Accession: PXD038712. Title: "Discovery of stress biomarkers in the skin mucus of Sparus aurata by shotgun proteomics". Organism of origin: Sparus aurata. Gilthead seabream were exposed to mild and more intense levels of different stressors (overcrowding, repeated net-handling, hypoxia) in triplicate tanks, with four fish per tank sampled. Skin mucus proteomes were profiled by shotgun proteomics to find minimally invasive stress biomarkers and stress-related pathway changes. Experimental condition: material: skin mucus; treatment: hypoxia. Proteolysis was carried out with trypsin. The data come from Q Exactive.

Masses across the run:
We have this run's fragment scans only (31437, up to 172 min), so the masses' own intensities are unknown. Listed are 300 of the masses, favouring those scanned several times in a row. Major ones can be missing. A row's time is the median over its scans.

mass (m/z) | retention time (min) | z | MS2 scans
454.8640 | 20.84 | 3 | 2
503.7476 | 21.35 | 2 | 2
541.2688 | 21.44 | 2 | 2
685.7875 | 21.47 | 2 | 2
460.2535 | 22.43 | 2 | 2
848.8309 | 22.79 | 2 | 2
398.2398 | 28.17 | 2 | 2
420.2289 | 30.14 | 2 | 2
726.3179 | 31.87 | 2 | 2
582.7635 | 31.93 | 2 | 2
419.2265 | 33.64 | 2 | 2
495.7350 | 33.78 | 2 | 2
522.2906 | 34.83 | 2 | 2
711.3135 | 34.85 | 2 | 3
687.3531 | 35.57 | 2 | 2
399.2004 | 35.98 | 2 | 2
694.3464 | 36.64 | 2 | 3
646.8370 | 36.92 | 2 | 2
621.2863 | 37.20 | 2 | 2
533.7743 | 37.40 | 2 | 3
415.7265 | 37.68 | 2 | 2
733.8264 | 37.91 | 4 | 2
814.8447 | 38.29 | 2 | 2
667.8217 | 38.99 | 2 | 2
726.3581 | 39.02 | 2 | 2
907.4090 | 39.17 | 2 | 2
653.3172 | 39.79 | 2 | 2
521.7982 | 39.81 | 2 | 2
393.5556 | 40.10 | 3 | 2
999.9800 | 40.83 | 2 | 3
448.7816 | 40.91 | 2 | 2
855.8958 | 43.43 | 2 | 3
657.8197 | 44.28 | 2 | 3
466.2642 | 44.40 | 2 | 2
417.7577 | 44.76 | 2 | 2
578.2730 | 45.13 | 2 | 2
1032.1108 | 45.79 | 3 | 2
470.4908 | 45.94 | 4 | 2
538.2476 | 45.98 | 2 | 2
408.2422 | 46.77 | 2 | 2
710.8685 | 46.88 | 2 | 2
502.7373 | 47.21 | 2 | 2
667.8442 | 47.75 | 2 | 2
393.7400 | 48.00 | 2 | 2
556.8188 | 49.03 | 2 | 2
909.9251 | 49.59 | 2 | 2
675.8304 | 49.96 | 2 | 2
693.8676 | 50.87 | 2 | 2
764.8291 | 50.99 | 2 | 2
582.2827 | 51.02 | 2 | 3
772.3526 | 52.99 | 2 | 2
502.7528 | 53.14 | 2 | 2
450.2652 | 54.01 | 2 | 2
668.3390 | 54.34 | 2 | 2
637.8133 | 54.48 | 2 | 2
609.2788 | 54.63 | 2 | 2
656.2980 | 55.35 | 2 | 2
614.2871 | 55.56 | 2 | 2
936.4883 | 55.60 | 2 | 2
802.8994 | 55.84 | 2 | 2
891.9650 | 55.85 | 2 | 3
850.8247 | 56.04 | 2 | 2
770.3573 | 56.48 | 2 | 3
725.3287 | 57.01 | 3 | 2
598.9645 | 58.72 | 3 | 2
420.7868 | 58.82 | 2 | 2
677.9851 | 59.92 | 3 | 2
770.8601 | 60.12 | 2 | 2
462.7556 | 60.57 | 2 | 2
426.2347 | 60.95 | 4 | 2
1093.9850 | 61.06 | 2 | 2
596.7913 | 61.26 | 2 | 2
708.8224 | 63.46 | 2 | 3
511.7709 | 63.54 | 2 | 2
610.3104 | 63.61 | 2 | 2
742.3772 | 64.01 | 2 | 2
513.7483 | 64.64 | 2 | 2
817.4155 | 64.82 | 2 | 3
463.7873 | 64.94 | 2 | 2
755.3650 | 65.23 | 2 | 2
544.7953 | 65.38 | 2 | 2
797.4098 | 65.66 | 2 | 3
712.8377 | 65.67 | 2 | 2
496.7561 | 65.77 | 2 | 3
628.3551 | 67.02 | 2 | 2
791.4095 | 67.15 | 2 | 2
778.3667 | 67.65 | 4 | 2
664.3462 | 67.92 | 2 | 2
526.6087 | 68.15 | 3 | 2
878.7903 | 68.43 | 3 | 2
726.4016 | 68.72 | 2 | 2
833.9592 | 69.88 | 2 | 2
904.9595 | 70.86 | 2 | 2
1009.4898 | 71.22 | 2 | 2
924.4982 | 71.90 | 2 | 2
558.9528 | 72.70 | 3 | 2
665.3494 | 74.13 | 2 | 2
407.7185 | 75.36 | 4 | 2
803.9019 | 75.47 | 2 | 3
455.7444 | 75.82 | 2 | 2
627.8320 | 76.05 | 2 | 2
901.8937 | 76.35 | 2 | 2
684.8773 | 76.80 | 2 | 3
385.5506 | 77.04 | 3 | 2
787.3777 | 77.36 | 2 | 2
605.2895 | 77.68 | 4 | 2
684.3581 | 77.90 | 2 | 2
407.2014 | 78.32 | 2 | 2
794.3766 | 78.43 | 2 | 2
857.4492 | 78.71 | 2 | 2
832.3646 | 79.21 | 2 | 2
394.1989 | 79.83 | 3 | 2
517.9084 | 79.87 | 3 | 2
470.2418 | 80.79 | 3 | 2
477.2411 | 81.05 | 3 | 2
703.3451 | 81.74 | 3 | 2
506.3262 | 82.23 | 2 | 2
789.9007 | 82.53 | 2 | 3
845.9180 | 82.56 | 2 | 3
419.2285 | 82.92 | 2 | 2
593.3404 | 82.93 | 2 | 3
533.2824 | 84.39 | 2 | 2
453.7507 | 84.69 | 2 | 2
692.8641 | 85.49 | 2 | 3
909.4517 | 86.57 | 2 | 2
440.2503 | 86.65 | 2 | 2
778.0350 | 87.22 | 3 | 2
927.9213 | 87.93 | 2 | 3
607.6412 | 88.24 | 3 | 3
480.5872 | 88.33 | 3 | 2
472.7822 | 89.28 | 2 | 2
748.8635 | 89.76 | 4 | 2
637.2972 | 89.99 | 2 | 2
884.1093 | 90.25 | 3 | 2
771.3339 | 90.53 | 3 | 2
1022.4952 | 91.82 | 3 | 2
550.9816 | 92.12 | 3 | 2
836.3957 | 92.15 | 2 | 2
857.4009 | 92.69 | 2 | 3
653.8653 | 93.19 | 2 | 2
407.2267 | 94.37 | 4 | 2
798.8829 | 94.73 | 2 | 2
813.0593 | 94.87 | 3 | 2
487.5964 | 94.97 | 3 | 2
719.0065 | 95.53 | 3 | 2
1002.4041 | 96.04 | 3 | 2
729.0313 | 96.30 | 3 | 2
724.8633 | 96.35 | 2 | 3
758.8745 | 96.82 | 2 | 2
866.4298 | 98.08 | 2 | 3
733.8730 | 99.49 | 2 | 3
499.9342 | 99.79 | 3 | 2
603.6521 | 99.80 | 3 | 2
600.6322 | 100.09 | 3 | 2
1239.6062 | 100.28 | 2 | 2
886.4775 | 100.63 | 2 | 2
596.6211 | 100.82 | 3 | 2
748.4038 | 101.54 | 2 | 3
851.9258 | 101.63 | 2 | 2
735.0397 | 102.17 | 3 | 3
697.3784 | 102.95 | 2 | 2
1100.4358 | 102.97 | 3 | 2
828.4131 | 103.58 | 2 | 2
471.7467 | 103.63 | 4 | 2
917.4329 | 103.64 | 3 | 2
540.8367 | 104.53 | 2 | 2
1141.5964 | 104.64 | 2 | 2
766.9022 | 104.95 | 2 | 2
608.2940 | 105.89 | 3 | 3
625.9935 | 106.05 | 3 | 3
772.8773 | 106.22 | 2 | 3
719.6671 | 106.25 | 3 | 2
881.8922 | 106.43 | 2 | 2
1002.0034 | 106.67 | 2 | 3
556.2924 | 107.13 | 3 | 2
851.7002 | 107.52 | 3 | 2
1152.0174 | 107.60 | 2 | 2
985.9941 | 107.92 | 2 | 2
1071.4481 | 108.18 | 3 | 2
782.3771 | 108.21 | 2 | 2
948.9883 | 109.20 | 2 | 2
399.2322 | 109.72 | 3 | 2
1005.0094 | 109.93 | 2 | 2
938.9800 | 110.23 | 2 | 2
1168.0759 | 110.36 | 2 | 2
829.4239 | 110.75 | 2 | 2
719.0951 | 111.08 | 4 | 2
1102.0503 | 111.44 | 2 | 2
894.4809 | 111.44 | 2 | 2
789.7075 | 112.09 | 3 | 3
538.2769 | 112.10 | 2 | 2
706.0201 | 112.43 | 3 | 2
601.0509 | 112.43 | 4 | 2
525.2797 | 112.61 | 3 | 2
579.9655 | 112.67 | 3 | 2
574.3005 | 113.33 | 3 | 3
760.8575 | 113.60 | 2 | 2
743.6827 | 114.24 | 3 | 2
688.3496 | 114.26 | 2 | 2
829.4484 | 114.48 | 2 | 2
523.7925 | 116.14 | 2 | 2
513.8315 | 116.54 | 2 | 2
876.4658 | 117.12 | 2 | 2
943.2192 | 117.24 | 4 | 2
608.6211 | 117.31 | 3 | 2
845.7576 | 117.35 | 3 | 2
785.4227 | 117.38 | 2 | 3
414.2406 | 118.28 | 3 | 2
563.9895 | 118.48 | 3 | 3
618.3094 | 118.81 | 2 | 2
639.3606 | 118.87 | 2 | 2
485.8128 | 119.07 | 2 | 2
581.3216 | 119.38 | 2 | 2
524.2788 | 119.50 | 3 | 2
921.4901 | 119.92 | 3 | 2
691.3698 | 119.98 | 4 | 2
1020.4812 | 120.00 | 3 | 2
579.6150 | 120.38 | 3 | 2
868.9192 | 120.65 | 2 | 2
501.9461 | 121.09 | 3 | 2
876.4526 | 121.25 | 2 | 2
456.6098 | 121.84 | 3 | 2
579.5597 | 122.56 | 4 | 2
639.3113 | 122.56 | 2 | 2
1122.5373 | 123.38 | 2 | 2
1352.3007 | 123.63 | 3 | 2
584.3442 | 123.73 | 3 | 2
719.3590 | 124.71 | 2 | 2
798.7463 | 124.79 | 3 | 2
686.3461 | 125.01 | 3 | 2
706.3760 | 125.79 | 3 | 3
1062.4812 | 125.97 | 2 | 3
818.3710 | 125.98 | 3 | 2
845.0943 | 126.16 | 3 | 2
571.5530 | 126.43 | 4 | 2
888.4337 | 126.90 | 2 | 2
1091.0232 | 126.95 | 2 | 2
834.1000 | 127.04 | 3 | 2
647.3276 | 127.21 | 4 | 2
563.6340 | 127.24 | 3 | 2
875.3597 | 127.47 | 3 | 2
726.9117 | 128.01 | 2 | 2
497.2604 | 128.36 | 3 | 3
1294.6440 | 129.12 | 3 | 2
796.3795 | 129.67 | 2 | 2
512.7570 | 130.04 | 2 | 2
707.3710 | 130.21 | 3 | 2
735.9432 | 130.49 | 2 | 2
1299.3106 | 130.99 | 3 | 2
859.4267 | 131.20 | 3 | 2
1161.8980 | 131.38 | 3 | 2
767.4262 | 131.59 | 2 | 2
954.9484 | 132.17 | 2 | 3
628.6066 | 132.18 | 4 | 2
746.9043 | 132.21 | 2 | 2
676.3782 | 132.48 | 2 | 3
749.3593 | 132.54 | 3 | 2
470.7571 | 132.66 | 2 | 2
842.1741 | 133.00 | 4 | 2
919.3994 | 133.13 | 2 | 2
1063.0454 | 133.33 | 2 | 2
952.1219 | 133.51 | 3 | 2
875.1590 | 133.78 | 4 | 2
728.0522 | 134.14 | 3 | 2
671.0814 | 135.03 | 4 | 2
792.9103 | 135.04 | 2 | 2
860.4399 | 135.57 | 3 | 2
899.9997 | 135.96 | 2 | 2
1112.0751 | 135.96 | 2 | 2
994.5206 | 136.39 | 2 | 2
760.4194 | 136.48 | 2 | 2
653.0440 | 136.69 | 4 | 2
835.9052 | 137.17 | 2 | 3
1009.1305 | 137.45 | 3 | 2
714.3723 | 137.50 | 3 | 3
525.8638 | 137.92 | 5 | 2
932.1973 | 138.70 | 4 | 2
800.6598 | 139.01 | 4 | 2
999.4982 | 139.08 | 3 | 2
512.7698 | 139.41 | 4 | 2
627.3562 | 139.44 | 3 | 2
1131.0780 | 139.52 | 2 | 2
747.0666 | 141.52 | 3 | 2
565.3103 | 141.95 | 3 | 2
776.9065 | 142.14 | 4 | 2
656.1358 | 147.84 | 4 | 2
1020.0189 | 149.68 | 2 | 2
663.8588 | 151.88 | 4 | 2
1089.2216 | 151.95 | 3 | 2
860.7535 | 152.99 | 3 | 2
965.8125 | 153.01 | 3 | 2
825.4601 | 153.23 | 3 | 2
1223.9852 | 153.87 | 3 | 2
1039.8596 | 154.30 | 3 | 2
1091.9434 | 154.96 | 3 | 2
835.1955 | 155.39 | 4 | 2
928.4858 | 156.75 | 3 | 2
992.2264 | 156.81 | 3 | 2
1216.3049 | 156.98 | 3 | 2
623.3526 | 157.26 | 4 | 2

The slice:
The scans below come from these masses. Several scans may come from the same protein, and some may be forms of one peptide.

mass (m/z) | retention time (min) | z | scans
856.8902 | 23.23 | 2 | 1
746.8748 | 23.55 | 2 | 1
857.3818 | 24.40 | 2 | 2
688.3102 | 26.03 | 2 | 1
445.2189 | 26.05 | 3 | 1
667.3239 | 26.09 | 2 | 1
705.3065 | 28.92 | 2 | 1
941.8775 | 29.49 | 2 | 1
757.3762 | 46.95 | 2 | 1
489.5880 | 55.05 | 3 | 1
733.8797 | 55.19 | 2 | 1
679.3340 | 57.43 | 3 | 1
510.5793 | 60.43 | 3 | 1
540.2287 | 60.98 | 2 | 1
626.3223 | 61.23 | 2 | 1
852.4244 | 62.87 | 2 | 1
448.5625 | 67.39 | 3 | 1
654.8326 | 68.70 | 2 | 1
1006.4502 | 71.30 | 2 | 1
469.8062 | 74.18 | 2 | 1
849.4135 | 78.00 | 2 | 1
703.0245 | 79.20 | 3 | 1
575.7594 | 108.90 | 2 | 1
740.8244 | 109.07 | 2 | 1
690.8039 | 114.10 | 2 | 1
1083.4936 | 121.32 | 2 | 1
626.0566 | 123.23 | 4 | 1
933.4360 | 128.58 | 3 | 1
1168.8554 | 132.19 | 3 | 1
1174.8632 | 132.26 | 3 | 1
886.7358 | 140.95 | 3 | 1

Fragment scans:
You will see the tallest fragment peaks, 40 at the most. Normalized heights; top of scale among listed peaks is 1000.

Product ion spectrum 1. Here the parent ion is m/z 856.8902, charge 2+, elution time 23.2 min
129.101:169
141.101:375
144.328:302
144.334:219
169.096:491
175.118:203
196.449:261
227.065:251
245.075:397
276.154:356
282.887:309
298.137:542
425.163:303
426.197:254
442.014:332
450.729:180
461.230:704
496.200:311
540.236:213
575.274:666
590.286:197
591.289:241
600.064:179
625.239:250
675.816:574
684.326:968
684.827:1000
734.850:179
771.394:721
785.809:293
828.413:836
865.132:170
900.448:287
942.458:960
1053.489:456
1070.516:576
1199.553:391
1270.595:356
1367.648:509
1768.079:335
Suggested sequence: EDTPAEQNGPVNGQEK, high
Protein: Heat shock protein 4b (HSPA4, A0A671WZR4)
What each peak is: 684.83: y13++ isotope, 684.33: y13++, 942.46: y9+, 828.41: y8+, 771.39: y7+, 461.23: y4+, 575.27: y5+, 1070.52: y10+, 675.82: y13-NH3++, 298.14: internal-PAE, 1367.65: y13+, 169.10: internal-PA, 1053.49: y10-NH3+, 245.08: b2+, 1199.55: y11+, 141.10: internal-PA-CO, 1270.60: y12+, 276.15: y2+, 496.20: b5-H2O+, 425.16: b4-H2O+, 426.20: internal-PAEQ, 227.07: b2-H2O+, 625.24: b6-H2O+, 540.24: internal-PAEQN, 734.85: y14++, 129.10: y1-H2O+

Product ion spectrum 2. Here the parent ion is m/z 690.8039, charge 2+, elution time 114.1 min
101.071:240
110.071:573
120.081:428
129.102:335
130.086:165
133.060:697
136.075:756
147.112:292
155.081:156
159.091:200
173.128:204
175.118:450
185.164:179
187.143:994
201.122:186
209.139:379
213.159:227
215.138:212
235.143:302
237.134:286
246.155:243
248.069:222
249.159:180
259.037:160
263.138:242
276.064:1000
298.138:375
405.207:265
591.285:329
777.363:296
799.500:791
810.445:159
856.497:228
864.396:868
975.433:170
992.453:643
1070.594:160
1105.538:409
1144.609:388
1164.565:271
Suggested sequence: DC(+57.02)LQSWWTER, high
Protein: a variant or close relative of Nuclear factor 7, brain-like (LOC115596144, A0A671WF39)
What each peak is: 276.06: b2+, 864.40: y6+, 992.45: y7+, 175.12: y1+, 1105.54: y8+, 591.29: y4+, 777.36: y5+, 405.21: y3+, 101.07: Imm-Q, 248.07: a2+, 159.09: Imm-W, 975.43: y7-NH3+

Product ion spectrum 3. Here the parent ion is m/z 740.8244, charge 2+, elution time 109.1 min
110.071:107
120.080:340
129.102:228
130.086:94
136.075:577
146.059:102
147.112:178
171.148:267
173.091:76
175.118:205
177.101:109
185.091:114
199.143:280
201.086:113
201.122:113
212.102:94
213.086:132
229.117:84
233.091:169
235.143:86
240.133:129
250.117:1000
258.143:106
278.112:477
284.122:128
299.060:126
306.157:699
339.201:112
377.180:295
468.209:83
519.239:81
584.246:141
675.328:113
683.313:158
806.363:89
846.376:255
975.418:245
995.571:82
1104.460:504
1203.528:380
Suggested sequence: NYVEEYVYDMR, high
Protein: Heat shock protein 4b (HSPA4, A0A671WZR4)
What each peak is: 250.12: a2+, 306.16: y2+, 136.08: Imm-Y, 1104.46: y8+, 278.11: b2+, 1203.53: y9+, 377.18: b3+, 846.38: y6+, 975.42: y7+, 175.12: y1+, 683.31: y5+, 584.25: y4+, 201.12: internal-VE-CO, 229.12: internal-VE

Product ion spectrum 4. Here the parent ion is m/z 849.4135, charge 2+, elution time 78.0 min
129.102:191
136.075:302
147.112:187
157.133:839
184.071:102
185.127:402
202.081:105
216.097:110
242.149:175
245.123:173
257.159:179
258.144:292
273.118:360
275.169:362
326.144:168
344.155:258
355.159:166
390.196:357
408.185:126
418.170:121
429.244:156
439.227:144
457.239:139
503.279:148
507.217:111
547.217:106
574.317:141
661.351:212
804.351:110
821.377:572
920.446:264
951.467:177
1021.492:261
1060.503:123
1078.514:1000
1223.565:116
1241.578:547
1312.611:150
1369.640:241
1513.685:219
Suggested sequence: AIGSGAYGTVC(+57.02)SAIDQK, high
Protein: mitogen-activated protein kinase (zgc:171775, A0A671U8S3)
What each peak is: 1078.51: y10+, 157.13: a2+, 821.38: y7+, 1241.58: y11+, 185.13: b2+, 275.17: y2+, 273.12: internal-GSGA, 390.20: y3+, 136.08: Imm-Y, 258.14: y2-NH3+, 920.45: y8+, 1021.49: y9+, 1369.64: y13+, 1513.69: y15+, 661.35: y6+, 129.10: y1-H2O+, 147.11: y1+, 257.16: y2-H2O+, 242.15: b3+, 429.24: a6+, 1312.61: y12+, 503.28: y4+, 439.23: b6-H2O+, 574.32: y5+, 457.24: b6+, 1060.50: y10-H2O+, 418.17: internal-GTVC(+57.02), 1223.57: y11-H2O+, 216.10: internal-SGA, 804.35: y7-NH3+, 202.08: internal-GSG, 184.07: internal-GSG-H2O

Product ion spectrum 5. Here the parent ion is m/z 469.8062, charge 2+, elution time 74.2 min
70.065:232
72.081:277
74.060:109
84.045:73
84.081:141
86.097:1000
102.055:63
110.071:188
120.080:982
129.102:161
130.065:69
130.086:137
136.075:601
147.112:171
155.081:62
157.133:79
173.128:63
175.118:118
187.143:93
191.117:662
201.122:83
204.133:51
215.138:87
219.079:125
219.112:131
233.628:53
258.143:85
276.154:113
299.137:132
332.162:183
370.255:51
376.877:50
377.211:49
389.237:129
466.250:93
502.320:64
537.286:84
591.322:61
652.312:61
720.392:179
Suggested sequence: QAPLLLVGK, fairly high
Protein: Cytosol aminopeptidase (LAP3, A0A671YJU8)
What each peak is: 86.10: Imm-L/I, 72.08: Imm-V, 70.07: Imm-P, 147.11: y1+, 129.10: y1-H2O+, 84.08: Imm-K-NH3, 130.09: y1-NH3+, 84.05: Imm-Q-NH3, 204.13: y2+, 370.26: y7++

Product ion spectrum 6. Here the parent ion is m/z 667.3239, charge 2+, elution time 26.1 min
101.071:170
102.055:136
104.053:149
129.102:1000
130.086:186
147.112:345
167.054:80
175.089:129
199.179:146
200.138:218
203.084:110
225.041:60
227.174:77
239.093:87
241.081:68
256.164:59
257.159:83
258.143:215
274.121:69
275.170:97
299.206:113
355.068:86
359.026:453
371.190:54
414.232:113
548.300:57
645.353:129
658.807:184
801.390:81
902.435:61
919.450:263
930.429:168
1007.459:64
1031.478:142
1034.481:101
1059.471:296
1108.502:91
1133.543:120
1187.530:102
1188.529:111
Suggested sequence: MAALREEEEQK, high
Protein: Nuclear factor 7, brain-like (LOC115596144, A0A671WF39)
What each peak is: 129.10: y1-H2O+, 147.11: y1+, 1059.47: b9+, 258.14: y2-NH3+, 130.09: y1-NH3+, 658.81: prec-NH3++, 101.07: Imm-Q, 930.43: b8+, 104.05: Imm-M, 1031.48: a9+, 102.06: Imm-E, 175.09: a2+, 1188.53: b10+ isotope, 203.08: b2+, 1187.53: b10+, 275.17: y2+, 257.16: y2-H2O+, 801.39: b7+, 274.12: b3+, 902.44: a8+, 256.16: internal-AAL
Looks chimeric with: AKVDPNETTMVK, charge 2, m/z 666.85; its peaks: 200.14: b2+, 299.21: b3+, 414.23: b4+, 919.45: y8+, 1034.48: y9+, 1133.54: y10+

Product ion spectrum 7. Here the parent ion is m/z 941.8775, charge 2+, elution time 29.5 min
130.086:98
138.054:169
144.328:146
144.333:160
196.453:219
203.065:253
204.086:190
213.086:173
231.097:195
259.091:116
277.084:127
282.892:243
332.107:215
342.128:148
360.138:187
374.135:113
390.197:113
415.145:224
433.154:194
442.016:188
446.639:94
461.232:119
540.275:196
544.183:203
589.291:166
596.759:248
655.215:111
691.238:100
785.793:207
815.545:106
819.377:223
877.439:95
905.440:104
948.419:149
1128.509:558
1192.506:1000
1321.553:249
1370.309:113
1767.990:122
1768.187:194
Suggested sequence: SDETEEPM(+15.99)ETEQANEK, high
Protein: Heat shock protein 4b (HSPA4, A0A671WZR4)
What each peak is: 1192.51: y10+, 1128.51: y10-CH4SO+, 203.07: b2+, 1321.55: y11+, 596.76: y10++, 415.15: b4-H2O+, 819.38: y7+, 332.11: b3+, 544.18: b5-H2O+, 231.10: internal-ET, 433.15: b4+, 360.14: internal-ETE, 213.09: internal-ET-H2O, 589.29: y5+, 948.42: y8+, 342.13: internal-ETE-H2O, 277.08: internal-M(+15.99)E, 461.23: y4+, 259.09: internal-EE, 374.14: internal-EPM(+15.99), 390.20: y3+, 691.24: b6+, 130.09: y1-NH3+

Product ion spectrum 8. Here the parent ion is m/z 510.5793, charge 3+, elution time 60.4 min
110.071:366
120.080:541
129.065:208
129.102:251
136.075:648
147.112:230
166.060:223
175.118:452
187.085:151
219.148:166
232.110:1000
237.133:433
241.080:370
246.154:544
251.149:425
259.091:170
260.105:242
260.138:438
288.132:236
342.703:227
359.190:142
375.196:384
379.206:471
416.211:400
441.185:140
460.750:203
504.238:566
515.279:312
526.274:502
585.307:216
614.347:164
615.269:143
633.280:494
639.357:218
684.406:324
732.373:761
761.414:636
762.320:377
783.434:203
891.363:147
Suggested sequence: LHQFLEEEEEAR, high
Protein: Nuclear factor 7, brain-like (LOC115596144, A0A671WF39)
What each peak is: 504.24: y4+, 246.15: y2+, 120.08: Imm-F, 526.27: b4+, 633.28: y5+, 379.21: b3+, 175.12: y1+, 251.15: b2+, 375.20: y3+, 762.32: y6+, 110.07: Imm-H, 639.36: b5+, 891.36: y7+, 615.27: y5-H2O+

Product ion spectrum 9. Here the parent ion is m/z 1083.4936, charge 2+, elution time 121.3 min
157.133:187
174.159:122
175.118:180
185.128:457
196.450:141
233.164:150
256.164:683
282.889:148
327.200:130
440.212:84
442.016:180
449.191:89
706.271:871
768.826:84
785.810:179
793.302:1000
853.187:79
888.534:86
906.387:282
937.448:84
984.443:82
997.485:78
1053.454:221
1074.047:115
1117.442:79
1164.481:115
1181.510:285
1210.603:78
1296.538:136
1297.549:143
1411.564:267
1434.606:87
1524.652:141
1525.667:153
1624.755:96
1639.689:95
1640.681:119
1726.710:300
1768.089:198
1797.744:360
Suggested sequence: AIAIASDLDDQFISPC(+57.02)GGC(+57.02)R, fairly high
Protein: Cytidine deaminase (CDA, A0A671WMM7)
What each peak is: 793.30: y7+, 706.27: y6+, 256.16: b3+, 185.13: b2+, 1797.74: y16+, 1726.71: y15+, 1181.51: y10+, 906.39: y8+, 1411.56: y12+, 1053.45: y9+, 157.13: a2+, 175.12: y1+, 1525.67: y13+ isotope, 1297.55: y11+ isotope, 1524.65: y13+, 1296.54: y11+, 1640.68: y14+ isotope, 1164.48: y10-NH3+, 1639.69: y14+, 449.19: y4+

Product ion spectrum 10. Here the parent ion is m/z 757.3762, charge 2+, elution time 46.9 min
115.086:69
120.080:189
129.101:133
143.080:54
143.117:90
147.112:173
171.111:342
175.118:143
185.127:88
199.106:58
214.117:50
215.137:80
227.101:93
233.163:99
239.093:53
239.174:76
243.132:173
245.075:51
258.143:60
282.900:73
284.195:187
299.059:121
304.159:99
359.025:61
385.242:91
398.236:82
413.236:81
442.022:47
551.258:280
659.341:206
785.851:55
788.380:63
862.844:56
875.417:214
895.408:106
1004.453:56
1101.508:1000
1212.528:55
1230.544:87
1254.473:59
Suggested sequence: VALEPESEGVQAER, high
Protein: Ankyrin repeat domain 44 (ANKRD44, A0A671YPC2)
What each peak is: 1101.51: y10+, 171.11: b2+, 551.26: y10++, 875.42: y8+, 659.34: y6+, 284.20: b3+, 243.13: internal-LE, 175.12: y1+, 304.16: y2+, 227.10: internal-EP, 385.24: a4+, 143.12: a2+, 185.13: internal-AL, 1230.54: y11+, 413.24: b4+, 215.14: internal-LE-CO, 788.38: y7+, 199.11: internal-EP-CO, 1004.45: y9+, 1212.53: y11-H2O+

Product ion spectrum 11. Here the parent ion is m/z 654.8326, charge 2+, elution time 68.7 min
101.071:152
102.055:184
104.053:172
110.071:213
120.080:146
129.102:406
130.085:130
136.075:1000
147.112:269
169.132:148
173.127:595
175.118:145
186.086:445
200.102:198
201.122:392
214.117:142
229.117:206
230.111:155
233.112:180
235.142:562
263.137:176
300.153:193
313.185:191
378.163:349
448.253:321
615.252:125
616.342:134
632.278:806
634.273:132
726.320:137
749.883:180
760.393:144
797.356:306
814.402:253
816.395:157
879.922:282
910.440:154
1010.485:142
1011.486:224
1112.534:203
Suggested sequence: VPTTLAEYC(+57.02)VR, high
Protein: E2 ubiquitin-conjugating enzyme (LOC115573386, A0A671X667)
What each peak is: 136.08: Imm-Y, 797.36: y6+, 1011.49: y8+, 1112.53: y9+, 300.15: internal-PTT, 102.06: Imm-E, 910.44: y7+, 169.13: a2+, 175.12: y1+, 726.32: y5+

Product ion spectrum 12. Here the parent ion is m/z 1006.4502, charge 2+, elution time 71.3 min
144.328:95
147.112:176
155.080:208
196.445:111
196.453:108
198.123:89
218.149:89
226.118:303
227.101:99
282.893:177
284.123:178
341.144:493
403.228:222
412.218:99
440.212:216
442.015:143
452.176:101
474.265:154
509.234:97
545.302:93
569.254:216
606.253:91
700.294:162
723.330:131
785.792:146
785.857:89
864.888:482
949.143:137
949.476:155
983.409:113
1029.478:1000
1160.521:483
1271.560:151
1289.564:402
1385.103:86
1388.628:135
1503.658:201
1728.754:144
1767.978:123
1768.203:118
Suggested sequence: unidentified

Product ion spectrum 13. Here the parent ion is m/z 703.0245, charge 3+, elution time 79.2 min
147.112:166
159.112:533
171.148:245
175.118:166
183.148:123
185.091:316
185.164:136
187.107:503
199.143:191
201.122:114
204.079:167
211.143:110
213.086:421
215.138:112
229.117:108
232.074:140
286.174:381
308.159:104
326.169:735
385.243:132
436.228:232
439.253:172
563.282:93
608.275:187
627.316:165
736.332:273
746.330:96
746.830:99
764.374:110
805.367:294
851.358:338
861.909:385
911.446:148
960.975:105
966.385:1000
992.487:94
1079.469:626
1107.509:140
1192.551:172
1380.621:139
Suggested sequence: SVVVITQC(+57.02)IDDLHHQAGSK, high
Protein: NAD-dependent protein deacylase sirtuin-5, mitochondrial (sirt5b, A0AAU7YGC7)
What each peak is: 159.11: a2+, 187.11: b2+, 861.91: y15++, 286.17: b3+, 805.37: y14++, 147.11: y1+, 627.32: y6+, 911.45: y16++, 1107.51: y10+, 1380.62: y12+, 385.24: b4+, 764.37: y7+, 960.98: y17++, 746.83: y13-NH3++ isotope, 746.33: y13-NH3++, 992.49: y9+
Looks chimeric with: DPLLDDQGDFNR, charge 2, m/z 702.82; its peaks: 175.12: y1+, 213.09: b2+, 326.17: b3+, 436.23: y3+, 439.25: b4+, 608.28: y5+, 736.33: y6+, 851.36: y7+, 966.39: y8+, 1079.47: y9+, 1192.55: y10+

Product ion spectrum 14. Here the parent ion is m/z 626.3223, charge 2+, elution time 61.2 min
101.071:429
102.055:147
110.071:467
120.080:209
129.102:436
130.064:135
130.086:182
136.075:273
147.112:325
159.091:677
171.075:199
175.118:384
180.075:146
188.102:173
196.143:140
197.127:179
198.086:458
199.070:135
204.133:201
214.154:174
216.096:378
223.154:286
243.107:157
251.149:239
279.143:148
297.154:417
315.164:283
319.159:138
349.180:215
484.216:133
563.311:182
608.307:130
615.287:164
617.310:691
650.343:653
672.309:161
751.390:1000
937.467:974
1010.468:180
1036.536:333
Suggested sequence: QSVWTSTISSR, high
Protein: Dihydropteridine reductase (QDPR, A0A671W1N9)
What each peak is: 751.39: y7+, 937.47: y8+, 617.31: prec-H2O++, 159.09: Imm-W, 650.34: y6+, 198.09: b2-H2O+, 101.07: a1+, 297.15: b3-H2O+, 175.12: y1+, 216.10: b2+, 1036.54: y9+, 315.16: b3+, 349.18: y3+, 563.31: y5+, 188.10: a2+, 199.07: b2-NH3+, 484.22: b4-NH3+

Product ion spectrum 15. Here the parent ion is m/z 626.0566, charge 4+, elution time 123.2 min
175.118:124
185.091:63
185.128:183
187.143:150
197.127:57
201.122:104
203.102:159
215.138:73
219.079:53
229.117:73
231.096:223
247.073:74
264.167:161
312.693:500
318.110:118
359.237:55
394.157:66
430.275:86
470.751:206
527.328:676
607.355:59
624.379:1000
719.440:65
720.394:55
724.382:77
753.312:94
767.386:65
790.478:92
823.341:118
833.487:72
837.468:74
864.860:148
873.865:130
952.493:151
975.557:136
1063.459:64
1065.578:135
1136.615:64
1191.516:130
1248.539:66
Suggested sequence: TEYFTHHFQGPC(+57.02)GTTLPPALAR, high
Protein: NAD-dependent protein deacylase sirtuin-5, mitochondrial (sirt5b, A0AAU7YGC7)
What each peak is: 624.38: y6+, 527.33: y5+, 312.69: y6++, 231.10: b2+, 185.13: internal-AL, 264.17: y5++, 203.10: a2+, 187.14: internal-TL-CO, 873.87: b15-H2O++, 1191.52: b9+, 175.12: y1+, 823.34: b14-H2O++, 753.31: b12++, 430.28: y4+, 215.14: internal-TL, 394.16: b3+, 1248.54: b10+, 1063.46: b8+, 607.36: y6-NH3+, 197.13: internal-TL-H2O, 359.24: y3+

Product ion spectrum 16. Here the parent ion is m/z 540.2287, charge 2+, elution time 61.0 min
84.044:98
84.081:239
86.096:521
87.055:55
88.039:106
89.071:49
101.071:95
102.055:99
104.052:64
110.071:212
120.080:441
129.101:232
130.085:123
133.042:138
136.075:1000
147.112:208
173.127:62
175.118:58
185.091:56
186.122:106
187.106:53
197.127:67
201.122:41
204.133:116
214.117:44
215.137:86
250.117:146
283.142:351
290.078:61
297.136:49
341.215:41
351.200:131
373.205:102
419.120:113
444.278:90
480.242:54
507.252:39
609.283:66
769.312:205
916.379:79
Suggested sequence: YFC(+57.02)EEFGK, high
Protein: Heat shock protein 4b (HSPA4, A0A671WZR4)
What each peak is: 136.08: Imm-Y, 120.08: Imm-F, 283.14: a2+, 84.08: Imm-K-NH3, 129.10: y1-H2O+, 147.11: y1+, 769.31: y6+, 133.04: Imm-C(cam), 351.20: y3+, 130.09: y1-NH3+, 204.13: y2+, 419.12: internal-C(+57.02)EE, 186.12: y2-H2O+, 102.06: Imm-E, 84.04: Imm-E-H2O, 916.38: y7+, 609.28: y5+, 290.08: internal-C(+57.02)E, 480.24: y4+, 187.11: y2-NH3+

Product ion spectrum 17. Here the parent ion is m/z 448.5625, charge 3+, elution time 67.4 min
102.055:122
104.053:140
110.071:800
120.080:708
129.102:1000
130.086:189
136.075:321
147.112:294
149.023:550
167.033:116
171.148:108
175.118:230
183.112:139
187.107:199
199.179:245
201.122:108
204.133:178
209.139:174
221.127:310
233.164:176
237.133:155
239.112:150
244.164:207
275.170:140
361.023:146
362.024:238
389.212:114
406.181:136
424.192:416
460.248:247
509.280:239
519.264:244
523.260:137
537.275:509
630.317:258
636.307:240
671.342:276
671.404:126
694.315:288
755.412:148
Suggested sequence: HTGAGILSM(+15.99)ANAGK, high
Protein: Peptidyl-prolyl cis-trans isomerase (LOC115592637, A0A671YJV0)
What each peak is: 129.10: y1-H2O+, 110.07: Imm-H, 537.28: b6+, 424.19: b5+, 147.11: y1+, 694.32: y7+, 630.32: y7-CH4SO+, 460.25: y5+, 519.26: b6-H2O+, 509.28: a6+, 187.11: y2-NH3+, 130.09: y1-NH3+, 204.13: y2+, 239.11: b2+, 104.05: Imm-M, 275.17: y3+, 406.18: b5-H2O+, 389.21: y4+

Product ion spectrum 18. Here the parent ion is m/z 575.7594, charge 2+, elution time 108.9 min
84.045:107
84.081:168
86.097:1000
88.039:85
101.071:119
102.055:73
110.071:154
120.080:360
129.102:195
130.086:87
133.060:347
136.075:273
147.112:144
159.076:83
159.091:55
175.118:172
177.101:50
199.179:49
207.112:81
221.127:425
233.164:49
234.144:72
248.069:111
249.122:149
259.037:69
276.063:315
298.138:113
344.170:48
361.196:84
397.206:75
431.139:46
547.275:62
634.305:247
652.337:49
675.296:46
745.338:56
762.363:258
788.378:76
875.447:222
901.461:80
Suggested sequence: DC(+57.02)LQSWWR, high
Protein: a variant or close relative of Nuclear factor 7, brain-like (LOC115596144, A0A671WF39)
What each peak is: 86.10: Imm-L/I, 276.06: b2+, 762.36: y5+, 634.31: y4+, 875.45: y6+, 175.12: y1+, 101.07: Imm-Q, 248.07: a2+, 84.05: Imm-Q-NH3, 88.04: a1+, 361.20: y2+, 547.28: y3+, 745.34: y5-NH3+, 159.09: Imm-W, 344.17: y2-NH3+

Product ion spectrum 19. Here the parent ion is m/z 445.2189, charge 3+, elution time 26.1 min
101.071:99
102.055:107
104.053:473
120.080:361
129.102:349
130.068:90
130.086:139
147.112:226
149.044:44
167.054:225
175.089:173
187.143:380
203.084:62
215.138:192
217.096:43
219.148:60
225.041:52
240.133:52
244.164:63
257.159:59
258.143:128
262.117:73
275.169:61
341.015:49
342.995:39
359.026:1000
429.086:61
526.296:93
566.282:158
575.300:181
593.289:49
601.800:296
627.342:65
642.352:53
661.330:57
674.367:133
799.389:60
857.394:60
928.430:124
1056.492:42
The same neutral mass as scan 6, in a different charge state and at about the same time. The peaks in common include that scan's b2+, y1+ and y2+.
Suggested sequence: MAALREEEEQK, fairly high
Protein: Nuclear factor 7, brain-like (LOC115596144, A0A671WF39)
What each peak is: 104.05: Imm-M, 129.10: y1-H2O+, 601.80: y10++, 147.11: y1+, 175.09: a2+, 566.28: y9++, 130.09: y1-NH3+, 258.14: y2-NH3+, 102.06: Imm-E, 101.07: Imm-Q, 203.08: b2+, 275.17: y2+, 257.16: y2-H2O+, 593.29: y10-NH3++

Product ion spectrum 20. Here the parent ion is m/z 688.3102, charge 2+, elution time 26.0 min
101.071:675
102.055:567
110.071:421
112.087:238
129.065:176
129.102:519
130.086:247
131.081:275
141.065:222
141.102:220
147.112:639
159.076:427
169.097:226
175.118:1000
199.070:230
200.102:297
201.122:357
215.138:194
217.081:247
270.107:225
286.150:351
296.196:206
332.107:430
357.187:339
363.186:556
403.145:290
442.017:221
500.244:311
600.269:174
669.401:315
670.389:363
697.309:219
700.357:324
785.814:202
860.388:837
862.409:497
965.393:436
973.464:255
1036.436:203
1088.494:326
Suggested sequence: ASEDLC(+57.02)SLHSEK, high
Protein: Nuclear factor 7, brain-like (LOC115596144, A0A671WF39)
What each peak is: 860.39: y7+, 147.11: y1+, 102.06: Imm-E, 363.19: y3+, 129.10: y1-H2O+, 332.11: internal-SED, 159.08: b2+, 110.07: Imm-H, 1088.49: y9+, 700.36: y6+, 500.24: y4+, 403.15: b4+, 131.08: a2+, 973.46: y8+, 130.09: y1-NH3+, 270.11: b3-H2O+, 141.07: b2-H2O+, 600.27: y10-H2O++

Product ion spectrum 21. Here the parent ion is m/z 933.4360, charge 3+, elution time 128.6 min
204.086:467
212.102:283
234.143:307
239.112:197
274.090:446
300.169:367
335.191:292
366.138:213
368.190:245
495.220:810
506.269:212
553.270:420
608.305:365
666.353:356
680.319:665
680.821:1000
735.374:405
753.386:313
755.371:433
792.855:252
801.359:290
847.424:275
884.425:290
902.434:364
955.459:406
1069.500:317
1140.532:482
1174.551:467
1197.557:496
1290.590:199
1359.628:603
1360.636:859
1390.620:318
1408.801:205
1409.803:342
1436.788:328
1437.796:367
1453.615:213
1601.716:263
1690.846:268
Suggested sequence: HTGSGILSMANAGPNTN(+0.98)GSQFFIC(+57.02)TSK, fairly high
Protein: Peptidyl-prolyl cis-trans isomerase (PPIF, A0A671XFE4)
What each peak is: 495.22: y4+, 1197.56: b13+, 1140.53: b12+, 1174.55: y10+, 755.37: y6+, 553.27: b6+, 955.46: b10+, 735.37: b8-H2O+, 608.31: y5+, 902.43: y7+, 666.35: b7+, 1390.62: y12+, 1069.50: b11+, 753.39: b8+, 234.14: y2+, 335.19: y3+, 801.36: y14++, 884.43: b9+, 212.10: internal-PN, 1601.72: y14+, 792.86: y14-NH3++, 368.19: b8-H2O++, 239.11: b2+

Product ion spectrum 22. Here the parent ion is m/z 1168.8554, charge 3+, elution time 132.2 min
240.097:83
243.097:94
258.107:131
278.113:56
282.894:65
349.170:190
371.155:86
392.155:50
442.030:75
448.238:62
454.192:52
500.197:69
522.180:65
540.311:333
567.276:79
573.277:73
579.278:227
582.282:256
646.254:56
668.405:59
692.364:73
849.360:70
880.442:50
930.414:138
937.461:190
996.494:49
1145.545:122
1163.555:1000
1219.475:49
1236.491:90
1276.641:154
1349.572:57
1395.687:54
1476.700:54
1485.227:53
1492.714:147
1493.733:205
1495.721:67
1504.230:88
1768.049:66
Suggested sequence: LIDDYGGDEEELSGGGGAGGYSELPEGTSIMVDSK, fairly high
Protein: Purine rich element binding protein B (PURB, A0A671X7F6)
What each peak is: 1163.56: y11+, 582.28: y11++, 579.28: y5+, 937.46: y9+, 349.17: y3+, 1276.64: y12+, 1492.71: y14+, 1145.55: y11-H2O+, 1236.49: b11+, 692.36: y6+, 573.28: y11-H2O++, 849.36: b8+, 448.24: y4+, 1349.57: b12+, 278.11: internal-YGG, 880.44: y8+

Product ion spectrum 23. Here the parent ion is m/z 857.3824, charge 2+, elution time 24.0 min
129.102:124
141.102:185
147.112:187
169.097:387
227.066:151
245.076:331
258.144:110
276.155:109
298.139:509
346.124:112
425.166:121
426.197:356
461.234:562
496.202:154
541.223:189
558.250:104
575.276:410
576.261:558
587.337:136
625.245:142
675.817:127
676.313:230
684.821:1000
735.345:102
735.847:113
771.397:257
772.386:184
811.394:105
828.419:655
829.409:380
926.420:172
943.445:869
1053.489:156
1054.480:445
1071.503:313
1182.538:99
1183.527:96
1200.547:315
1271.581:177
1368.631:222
Relative to scan 1, the neutral mass is about 0.98 Da heavier. Shared peaks include that scan's b2+, y2+, y4+, y5+, y7+ and y8+. Shifted by that mass: scan 1's y9+ to 943.45, y10+ to 1071.50, y11+ to 1200.55, y12+ to 1271.58, y13+ to 1368.63.
Suggested sequence: EDTPAEQN(+0.98)GPVNGQEK, medium; or EDTPAEQNGPVN(+0.98)GQEK, very low
Protein: Heat shock protein 4b (HSPA4, A0A671WZR4)
What each peak is for the first candidate: 684.82: y13++, 943.45: y9+, 828.42: y8+, 461.23: y4+, 298.14: internal-PAE, 1054.48: y10-NH3+, 575.28: y5+, 169.10: internal-PA, 426.20: internal-PAEQ, 245.08: b2+, 1200.55: y11+, 1071.50: y10+, 771.40: y7+, 676.31: y13-NH3++, 1368.63: y13+, 541.22: internal-PAEQN(+0.98), 147.11: y1+, 141.10: internal-PA-CO, 1271.58: y12+, 926.42: y9-NH3+, 1053.49: y10-H2O+, 496.20: b5-H2O+, 227.07: b2-H2O+, 625.25: b6-H2O+, 675.82: y13-H2O++, 129.10: y1-H2O+, 425.17: b4-H2O+, 735.85: y14++ isotope, 346.12: b3+, 258.14: y2-H2O+, 276.16: y2+, 811.39: y8-NH3+, 558.25: y5-NH3+, 735.35: y14++, 1182.54: y11-H2O+, 1183.53: y11-NH3+

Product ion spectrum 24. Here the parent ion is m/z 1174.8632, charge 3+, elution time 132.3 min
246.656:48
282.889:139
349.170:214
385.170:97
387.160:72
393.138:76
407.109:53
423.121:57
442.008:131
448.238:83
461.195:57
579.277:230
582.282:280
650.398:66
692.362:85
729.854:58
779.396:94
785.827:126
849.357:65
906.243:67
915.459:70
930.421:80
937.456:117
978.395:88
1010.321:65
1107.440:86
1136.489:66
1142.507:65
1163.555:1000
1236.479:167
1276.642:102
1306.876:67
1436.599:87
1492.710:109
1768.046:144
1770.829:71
Suggested sequence: LIDDYGGDEEELSGGGGAGGYSELP(+15.99)EGTSIMVDSK as its M+2 isotope, fairly high
Protein: Purine rich element binding protein B (PURB, A0A671X7F6)
What each peak is: 579.28: y5+, 349.17: y3+, 1236.48: b11+, 937.46: y9+, 779.40: y7+, 978.40: b9+, 1436.60: b13+, 1107.44: b10+, 692.36: y6+, 448.24: y4+, 393.14: internal-DYGG, 1136.49: y34+++, 849.36: b8+

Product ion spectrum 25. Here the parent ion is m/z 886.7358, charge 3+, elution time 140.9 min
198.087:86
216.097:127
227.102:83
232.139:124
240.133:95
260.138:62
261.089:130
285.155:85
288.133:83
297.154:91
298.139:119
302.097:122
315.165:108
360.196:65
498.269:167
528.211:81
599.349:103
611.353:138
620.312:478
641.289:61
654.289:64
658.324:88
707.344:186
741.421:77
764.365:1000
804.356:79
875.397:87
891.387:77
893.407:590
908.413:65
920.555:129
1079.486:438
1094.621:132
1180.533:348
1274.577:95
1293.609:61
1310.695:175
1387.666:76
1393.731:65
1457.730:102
Suggested sequence: MELGNLYSPEAC(+57.02)LTWEGSPYQGR, high
Protein: NTF2-related export protein (LOC115578888, A0A671U1T9)
What each peak is: 764.37: y7+, 893.41: y8+, 620.31: y5+, 1079.49: y9+, 1180.53: y10+, 707.34: y6+, 261.09: b2+, 232.14: y2+, 298.14: internal-PEA, 658.32: b6+, 875.40: y8-H2O+, 285.16: internal-LGN, 227.10: internal-PE, 288.13: internal-TW, 528.21: b5-NH3+, 804.36: b7-NH3+, 891.39: b8-NH3+, 908.41: b8+, 360.20: y3+, 260.14: internal-TW-CO, 1293.61: y11+, 641.29: b6-NH3+

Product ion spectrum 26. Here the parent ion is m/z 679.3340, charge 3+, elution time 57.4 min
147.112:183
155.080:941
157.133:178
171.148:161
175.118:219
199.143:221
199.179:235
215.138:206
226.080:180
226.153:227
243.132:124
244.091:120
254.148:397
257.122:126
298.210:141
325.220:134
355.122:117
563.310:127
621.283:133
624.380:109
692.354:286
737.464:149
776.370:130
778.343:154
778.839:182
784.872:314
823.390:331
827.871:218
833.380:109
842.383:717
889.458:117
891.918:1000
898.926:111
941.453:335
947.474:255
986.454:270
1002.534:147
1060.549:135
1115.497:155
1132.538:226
Suggested sequence: GPVVDTTRPNSDMSEFRK, fairly high
Protein: NAD-dependent protein deacylase sirtuin-5, mitochondrial (sirt5b, A0AAU7YGC7)
What each peak is: 891.92: y15++, 155.08: b2+, 842.38: y14++, 254.15: b3+, 941.45: y16++, 784.87: y13++, 226.15: a3+, 199.14: internal-VV, 147.11: y1+, 171.15: internal-VV-CO, 833.38: y14-H2O++
Looks chimeric with: ENEYMETISSR, charge 2, m/z 679.80; its peaks: 175.12: y1+, 244.09: b2+, 563.31: y5+, 692.35: y6+, 823.39: y7+, 986.45: y8+, 1115.50: y9+

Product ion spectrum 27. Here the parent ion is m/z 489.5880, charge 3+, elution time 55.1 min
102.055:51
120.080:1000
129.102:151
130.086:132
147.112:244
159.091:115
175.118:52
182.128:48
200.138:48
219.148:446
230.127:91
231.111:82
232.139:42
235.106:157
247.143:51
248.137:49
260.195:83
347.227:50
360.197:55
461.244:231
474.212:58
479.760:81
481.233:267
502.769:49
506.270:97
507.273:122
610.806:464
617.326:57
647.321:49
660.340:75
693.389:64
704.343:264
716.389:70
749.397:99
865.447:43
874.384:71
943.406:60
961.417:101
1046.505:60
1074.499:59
Suggested sequence: FVSESDRDALSLK, high
Protein: Heat shock protein 4b (HSPA4, A0A671WZR4)
What each peak is: 120.08: Imm-F, 610.81: y11++, 219.15: a2+, 147.11: y1+, 129.10: y1-H2O+, 130.09: y1-NH3+, 260.20: y2+, 660.34: y12++, 102.06: Imm-E, 247.14: b2+, 347.23: y3+, 502.77: y9++

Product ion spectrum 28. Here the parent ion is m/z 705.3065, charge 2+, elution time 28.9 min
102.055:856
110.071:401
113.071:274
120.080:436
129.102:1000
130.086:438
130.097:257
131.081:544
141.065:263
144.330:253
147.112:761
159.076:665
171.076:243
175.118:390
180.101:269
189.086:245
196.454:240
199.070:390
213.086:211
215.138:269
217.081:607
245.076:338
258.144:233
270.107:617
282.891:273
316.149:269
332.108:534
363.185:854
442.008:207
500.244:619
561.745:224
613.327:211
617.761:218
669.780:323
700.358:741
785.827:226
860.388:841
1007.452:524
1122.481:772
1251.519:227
Suggested sequence: ASEDFC(+57.02)SLHSEK, high
Protein: a variant or close relative of Nuclear factor 7, brain-like (LOC115596144, A0A671WF39)
What each peak is: 129.10: y1-H2O+, 102.06: Imm-E, 363.19: y3+, 860.39: y7+, 1122.48: y9+, 147.11: y1+, 700.36: y6+, 159.08: b2+, 500.24: y4+, 270.11: b3-H2O+, 217.08: internal-SE, 131.08: a2+, 332.11: internal-SED, 1007.45: y8+, 130.09: y1-NH3+, 120.08: Imm-F, 110.07: Imm-H, 199.07: internal-SE-H2O, 245.08: internal-ED, 669.78: y11++, 141.07: b2-H2O+, 189.09: internal-SE-CO, 258.14: y2-H2O+, 1251.52: y10+, 561.75: y9++, 613.33: y5+

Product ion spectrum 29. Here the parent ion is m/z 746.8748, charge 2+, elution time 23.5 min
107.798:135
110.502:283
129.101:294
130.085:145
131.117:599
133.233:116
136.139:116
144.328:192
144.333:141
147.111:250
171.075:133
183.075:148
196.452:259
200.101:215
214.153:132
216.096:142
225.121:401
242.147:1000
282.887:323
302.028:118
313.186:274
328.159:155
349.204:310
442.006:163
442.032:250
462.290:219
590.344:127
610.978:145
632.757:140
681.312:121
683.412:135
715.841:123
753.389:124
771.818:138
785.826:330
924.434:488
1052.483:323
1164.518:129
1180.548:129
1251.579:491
Suggested sequence: LQAQQSC(+57.02)SQITTK, high
Protein: Ninein-like (LOC115596203, A0A671Y6G4)
What each peak is: 242.15: b2+, 1251.58: y11+, 924.43: y8+, 225.12: b2-NH3+, 1052.48: y9+, 349.20: y3+, 129.10: y1-H2O+, 313.19: b3+, 147.11: y1+, 462.29: y4+, 200.10: internal-QA, 328.16: internal-QAQ, 130.09: y1-NH3+, 216.10: internal-QS, 214.15: a2+, 1180.55: y10+, 590.34: y5+

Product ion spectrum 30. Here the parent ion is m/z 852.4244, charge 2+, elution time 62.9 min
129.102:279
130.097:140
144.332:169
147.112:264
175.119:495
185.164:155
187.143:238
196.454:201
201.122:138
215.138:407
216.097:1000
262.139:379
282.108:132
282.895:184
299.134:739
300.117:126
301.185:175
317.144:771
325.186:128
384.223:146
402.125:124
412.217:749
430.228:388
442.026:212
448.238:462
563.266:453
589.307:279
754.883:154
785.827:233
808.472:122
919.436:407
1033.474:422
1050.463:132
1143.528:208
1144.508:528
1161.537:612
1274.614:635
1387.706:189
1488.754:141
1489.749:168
Suggested sequence: SQTLIQNGGEIDSVDK, high
Protein: Ankyrin repeat domain 44 (ANKRD44, A0A671YPC2)
What each peak is: 216.10: b2+, 317.14: b3+, 412.22: b4-H2O+, 299.13: b3-H2O+, 1274.61: y12+, 1161.54: y11+, 1144.51: y11-NH3+, 448.24: y4+, 563.27: y5+, 1033.47: y10+, 215.14: internal-TL, 919.44: y9+, 430.23: b4+, 262.14: y2+, 129.10: y1-H2O+, 147.11: y1+, 187.14: internal-TL-CO, 1143.53: y11-H2O+, 1387.71: y13+, 1489.75: y14+ isotope, 1488.75: y14+, 300.12: b3-NH3+

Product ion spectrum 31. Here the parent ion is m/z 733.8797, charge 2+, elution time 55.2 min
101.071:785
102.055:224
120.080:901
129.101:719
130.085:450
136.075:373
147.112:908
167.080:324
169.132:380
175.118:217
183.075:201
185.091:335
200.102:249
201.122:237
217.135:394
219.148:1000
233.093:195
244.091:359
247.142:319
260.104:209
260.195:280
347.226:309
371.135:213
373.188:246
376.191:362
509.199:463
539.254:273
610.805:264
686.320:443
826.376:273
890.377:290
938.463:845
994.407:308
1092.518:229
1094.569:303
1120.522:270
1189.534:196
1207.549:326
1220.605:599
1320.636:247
Same neutral mass as scan 27, in a different charge state and at about the same time. Shared peaks include that scan's b2+, y1+, y2+, y3+ and y11++.
Suggested sequence: FVSESDRDALSLK, fairly high
Protein: Heat shock protein 4b (HSPA4, A0A671WZR4)
What each peak is: 219.15: a2+, 147.11: y1+, 120.08: Imm-F, 129.10: y1-H2O+, 1220.61: y11+, 130.09: y1-NH3+, 1207.55: b11+, 247.14: b2+, 347.23: y3+, 260.20: y2+, 1120.52: b10+, 610.81: y11++, 1320.64: b12+, 1092.52: a10+, 102.06: Imm-E, 1189.53: b11-H2O+
Looks chimeric with: EMQDAGM(+15.99)FYSNR, charge 2, m/z 732.80; its peaks: 175.12: y1+, 376.19: y3+, 539.25: y4+, 686.32: y5+, 890.38: y7+

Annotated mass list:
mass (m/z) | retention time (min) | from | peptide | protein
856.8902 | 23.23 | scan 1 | EDTPAEQNGPVNGQEK | HSPA4
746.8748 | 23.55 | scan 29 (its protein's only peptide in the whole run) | LQAQQSC(+57.02)SQITTK | Ninein-like (A0A671Y6G4) (rests on one peptide)
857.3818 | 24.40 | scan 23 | EDTPAEQN(+0.98)GPVNGQEK (site uncertain) | HSPA4
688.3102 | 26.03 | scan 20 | ASEDLC(+57.02)SLHSEK | Nuclear factor 7, brain-like (A0A671WF39)
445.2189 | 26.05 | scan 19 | MAALREEEEQK | Nuclear factor 7, brain-like (A0A671WF39)
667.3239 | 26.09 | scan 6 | MAALREEEEQK | Nuclear factor 7, brain-like (A0A671WF39)
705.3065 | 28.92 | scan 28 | ASEDFC(+57.02)SLHSEK | a variant or close relative of Nuclear factor 7, brain-like (A0A671WF39)
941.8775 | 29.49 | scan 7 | SDETEEPM(+15.99)ETEQANEK | HSPA4
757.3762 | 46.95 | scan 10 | VALEPESEGVQAER | ANKRD44
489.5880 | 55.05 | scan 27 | FVSESDRDALSLK | HSPA4
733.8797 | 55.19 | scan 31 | FVSESDRDALSLK | HSPA4
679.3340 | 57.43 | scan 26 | GPVVDTTRPNSDMSEFRK | sirt5b
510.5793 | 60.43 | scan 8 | LHQFLEEEEEAR | Nuclear factor 7, brain-like (A0A671WF39)
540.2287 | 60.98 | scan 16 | YFC(+57.02)EEFGK | HSPA4
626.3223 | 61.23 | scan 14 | QSVWTSTISSR | QDPR
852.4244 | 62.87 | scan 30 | SQTLIQNGGEIDSVDK | ANKRD44
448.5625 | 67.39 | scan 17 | HTGAGILSM(+15.99)ANAGK | Peptidyl-prolyl cis-trans isomerase (A0A671YJV0)
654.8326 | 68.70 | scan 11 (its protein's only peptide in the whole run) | VPTTLAEYC(+57.02)VR | E2 ubiquitin-conjugating enzyme (A0A671X667) (rests on one peptide)
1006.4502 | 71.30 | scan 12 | not assigned | -
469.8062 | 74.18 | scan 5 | QAPLLLVGK | LAP3
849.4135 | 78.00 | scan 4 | AIGSGAYGTVC(+57.02)SAIDQK | mitogen-activated protein kinase (A0A671U8S3)
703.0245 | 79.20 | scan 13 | SVVVITQC(+57.02)IDDLHHQAGSK | sirt5b
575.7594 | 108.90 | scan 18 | DC(+57.02)LQSWWR | a variant or close relative of Nuclear factor 7, brain-like (A0A671WF39)
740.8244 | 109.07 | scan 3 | NYVEEYVYDMR | HSPA4
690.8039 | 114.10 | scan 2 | DC(+57.02)LQSWWTER | a variant or close relative of Nuclear factor 7, brain-like (A0A671WF39)
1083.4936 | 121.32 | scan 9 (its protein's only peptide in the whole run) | AIAIASDLDDQFISPC(+57.02)GGC(+57.02)R | CDA (rests on one peptide)
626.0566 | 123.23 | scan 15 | TEYFTHHFQGPC(+57.02)GTTLPPALAR | sirt5b
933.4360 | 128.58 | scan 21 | HTGSGILSMANAGPNTN(+0.98)GSQFFIC(+57.02)TSK | PPIF
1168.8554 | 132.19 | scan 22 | LIDDYGGDEEELSGGGGAGGYSELPEGTSIMVDSK | PURB
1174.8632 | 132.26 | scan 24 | LIDDYGGDEEELSGGGGAGGYSELP(+15.99)EGTSIMVDSK as its M+2 isotope | PURB
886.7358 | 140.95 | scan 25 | MELGNLYSPEAC(+57.02)LTWEGSPYQGR | NTF2-related export protein (A0A671U1T9)

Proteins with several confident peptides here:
- Scans 1, 3, 7, 16, 23, 27 and 31: 5 peptides of Heat shock protein 4b (HSPA4, A0A671WZR4). These scans cover residues 243-250, 503-518, 627-637, 647-659 and 803-818 of its 849 residues.
- Scans 2, 6, 8, 18, 19, 20 and 28: 6 peptides of Nuclear factor 7, brain-like (LOC115596144, A0A671WF39) or of its close relatives.
- Scans 10 and 30: 2 peptides of Ankyrin repeat domain 44 (ANKRD44, A0A671YPC2). These scans cover residues 322-337 and 504-517 of its 1072 residues.
- Scans 13, 15 and 26: 3 peptides of NAD-dependent protein deacylase sirtuin-5, mitochondrial (sirt5b, A0AAU7YGC7). These scans cover residues 34-51, 140-158 and 288-309 of its 315 residues.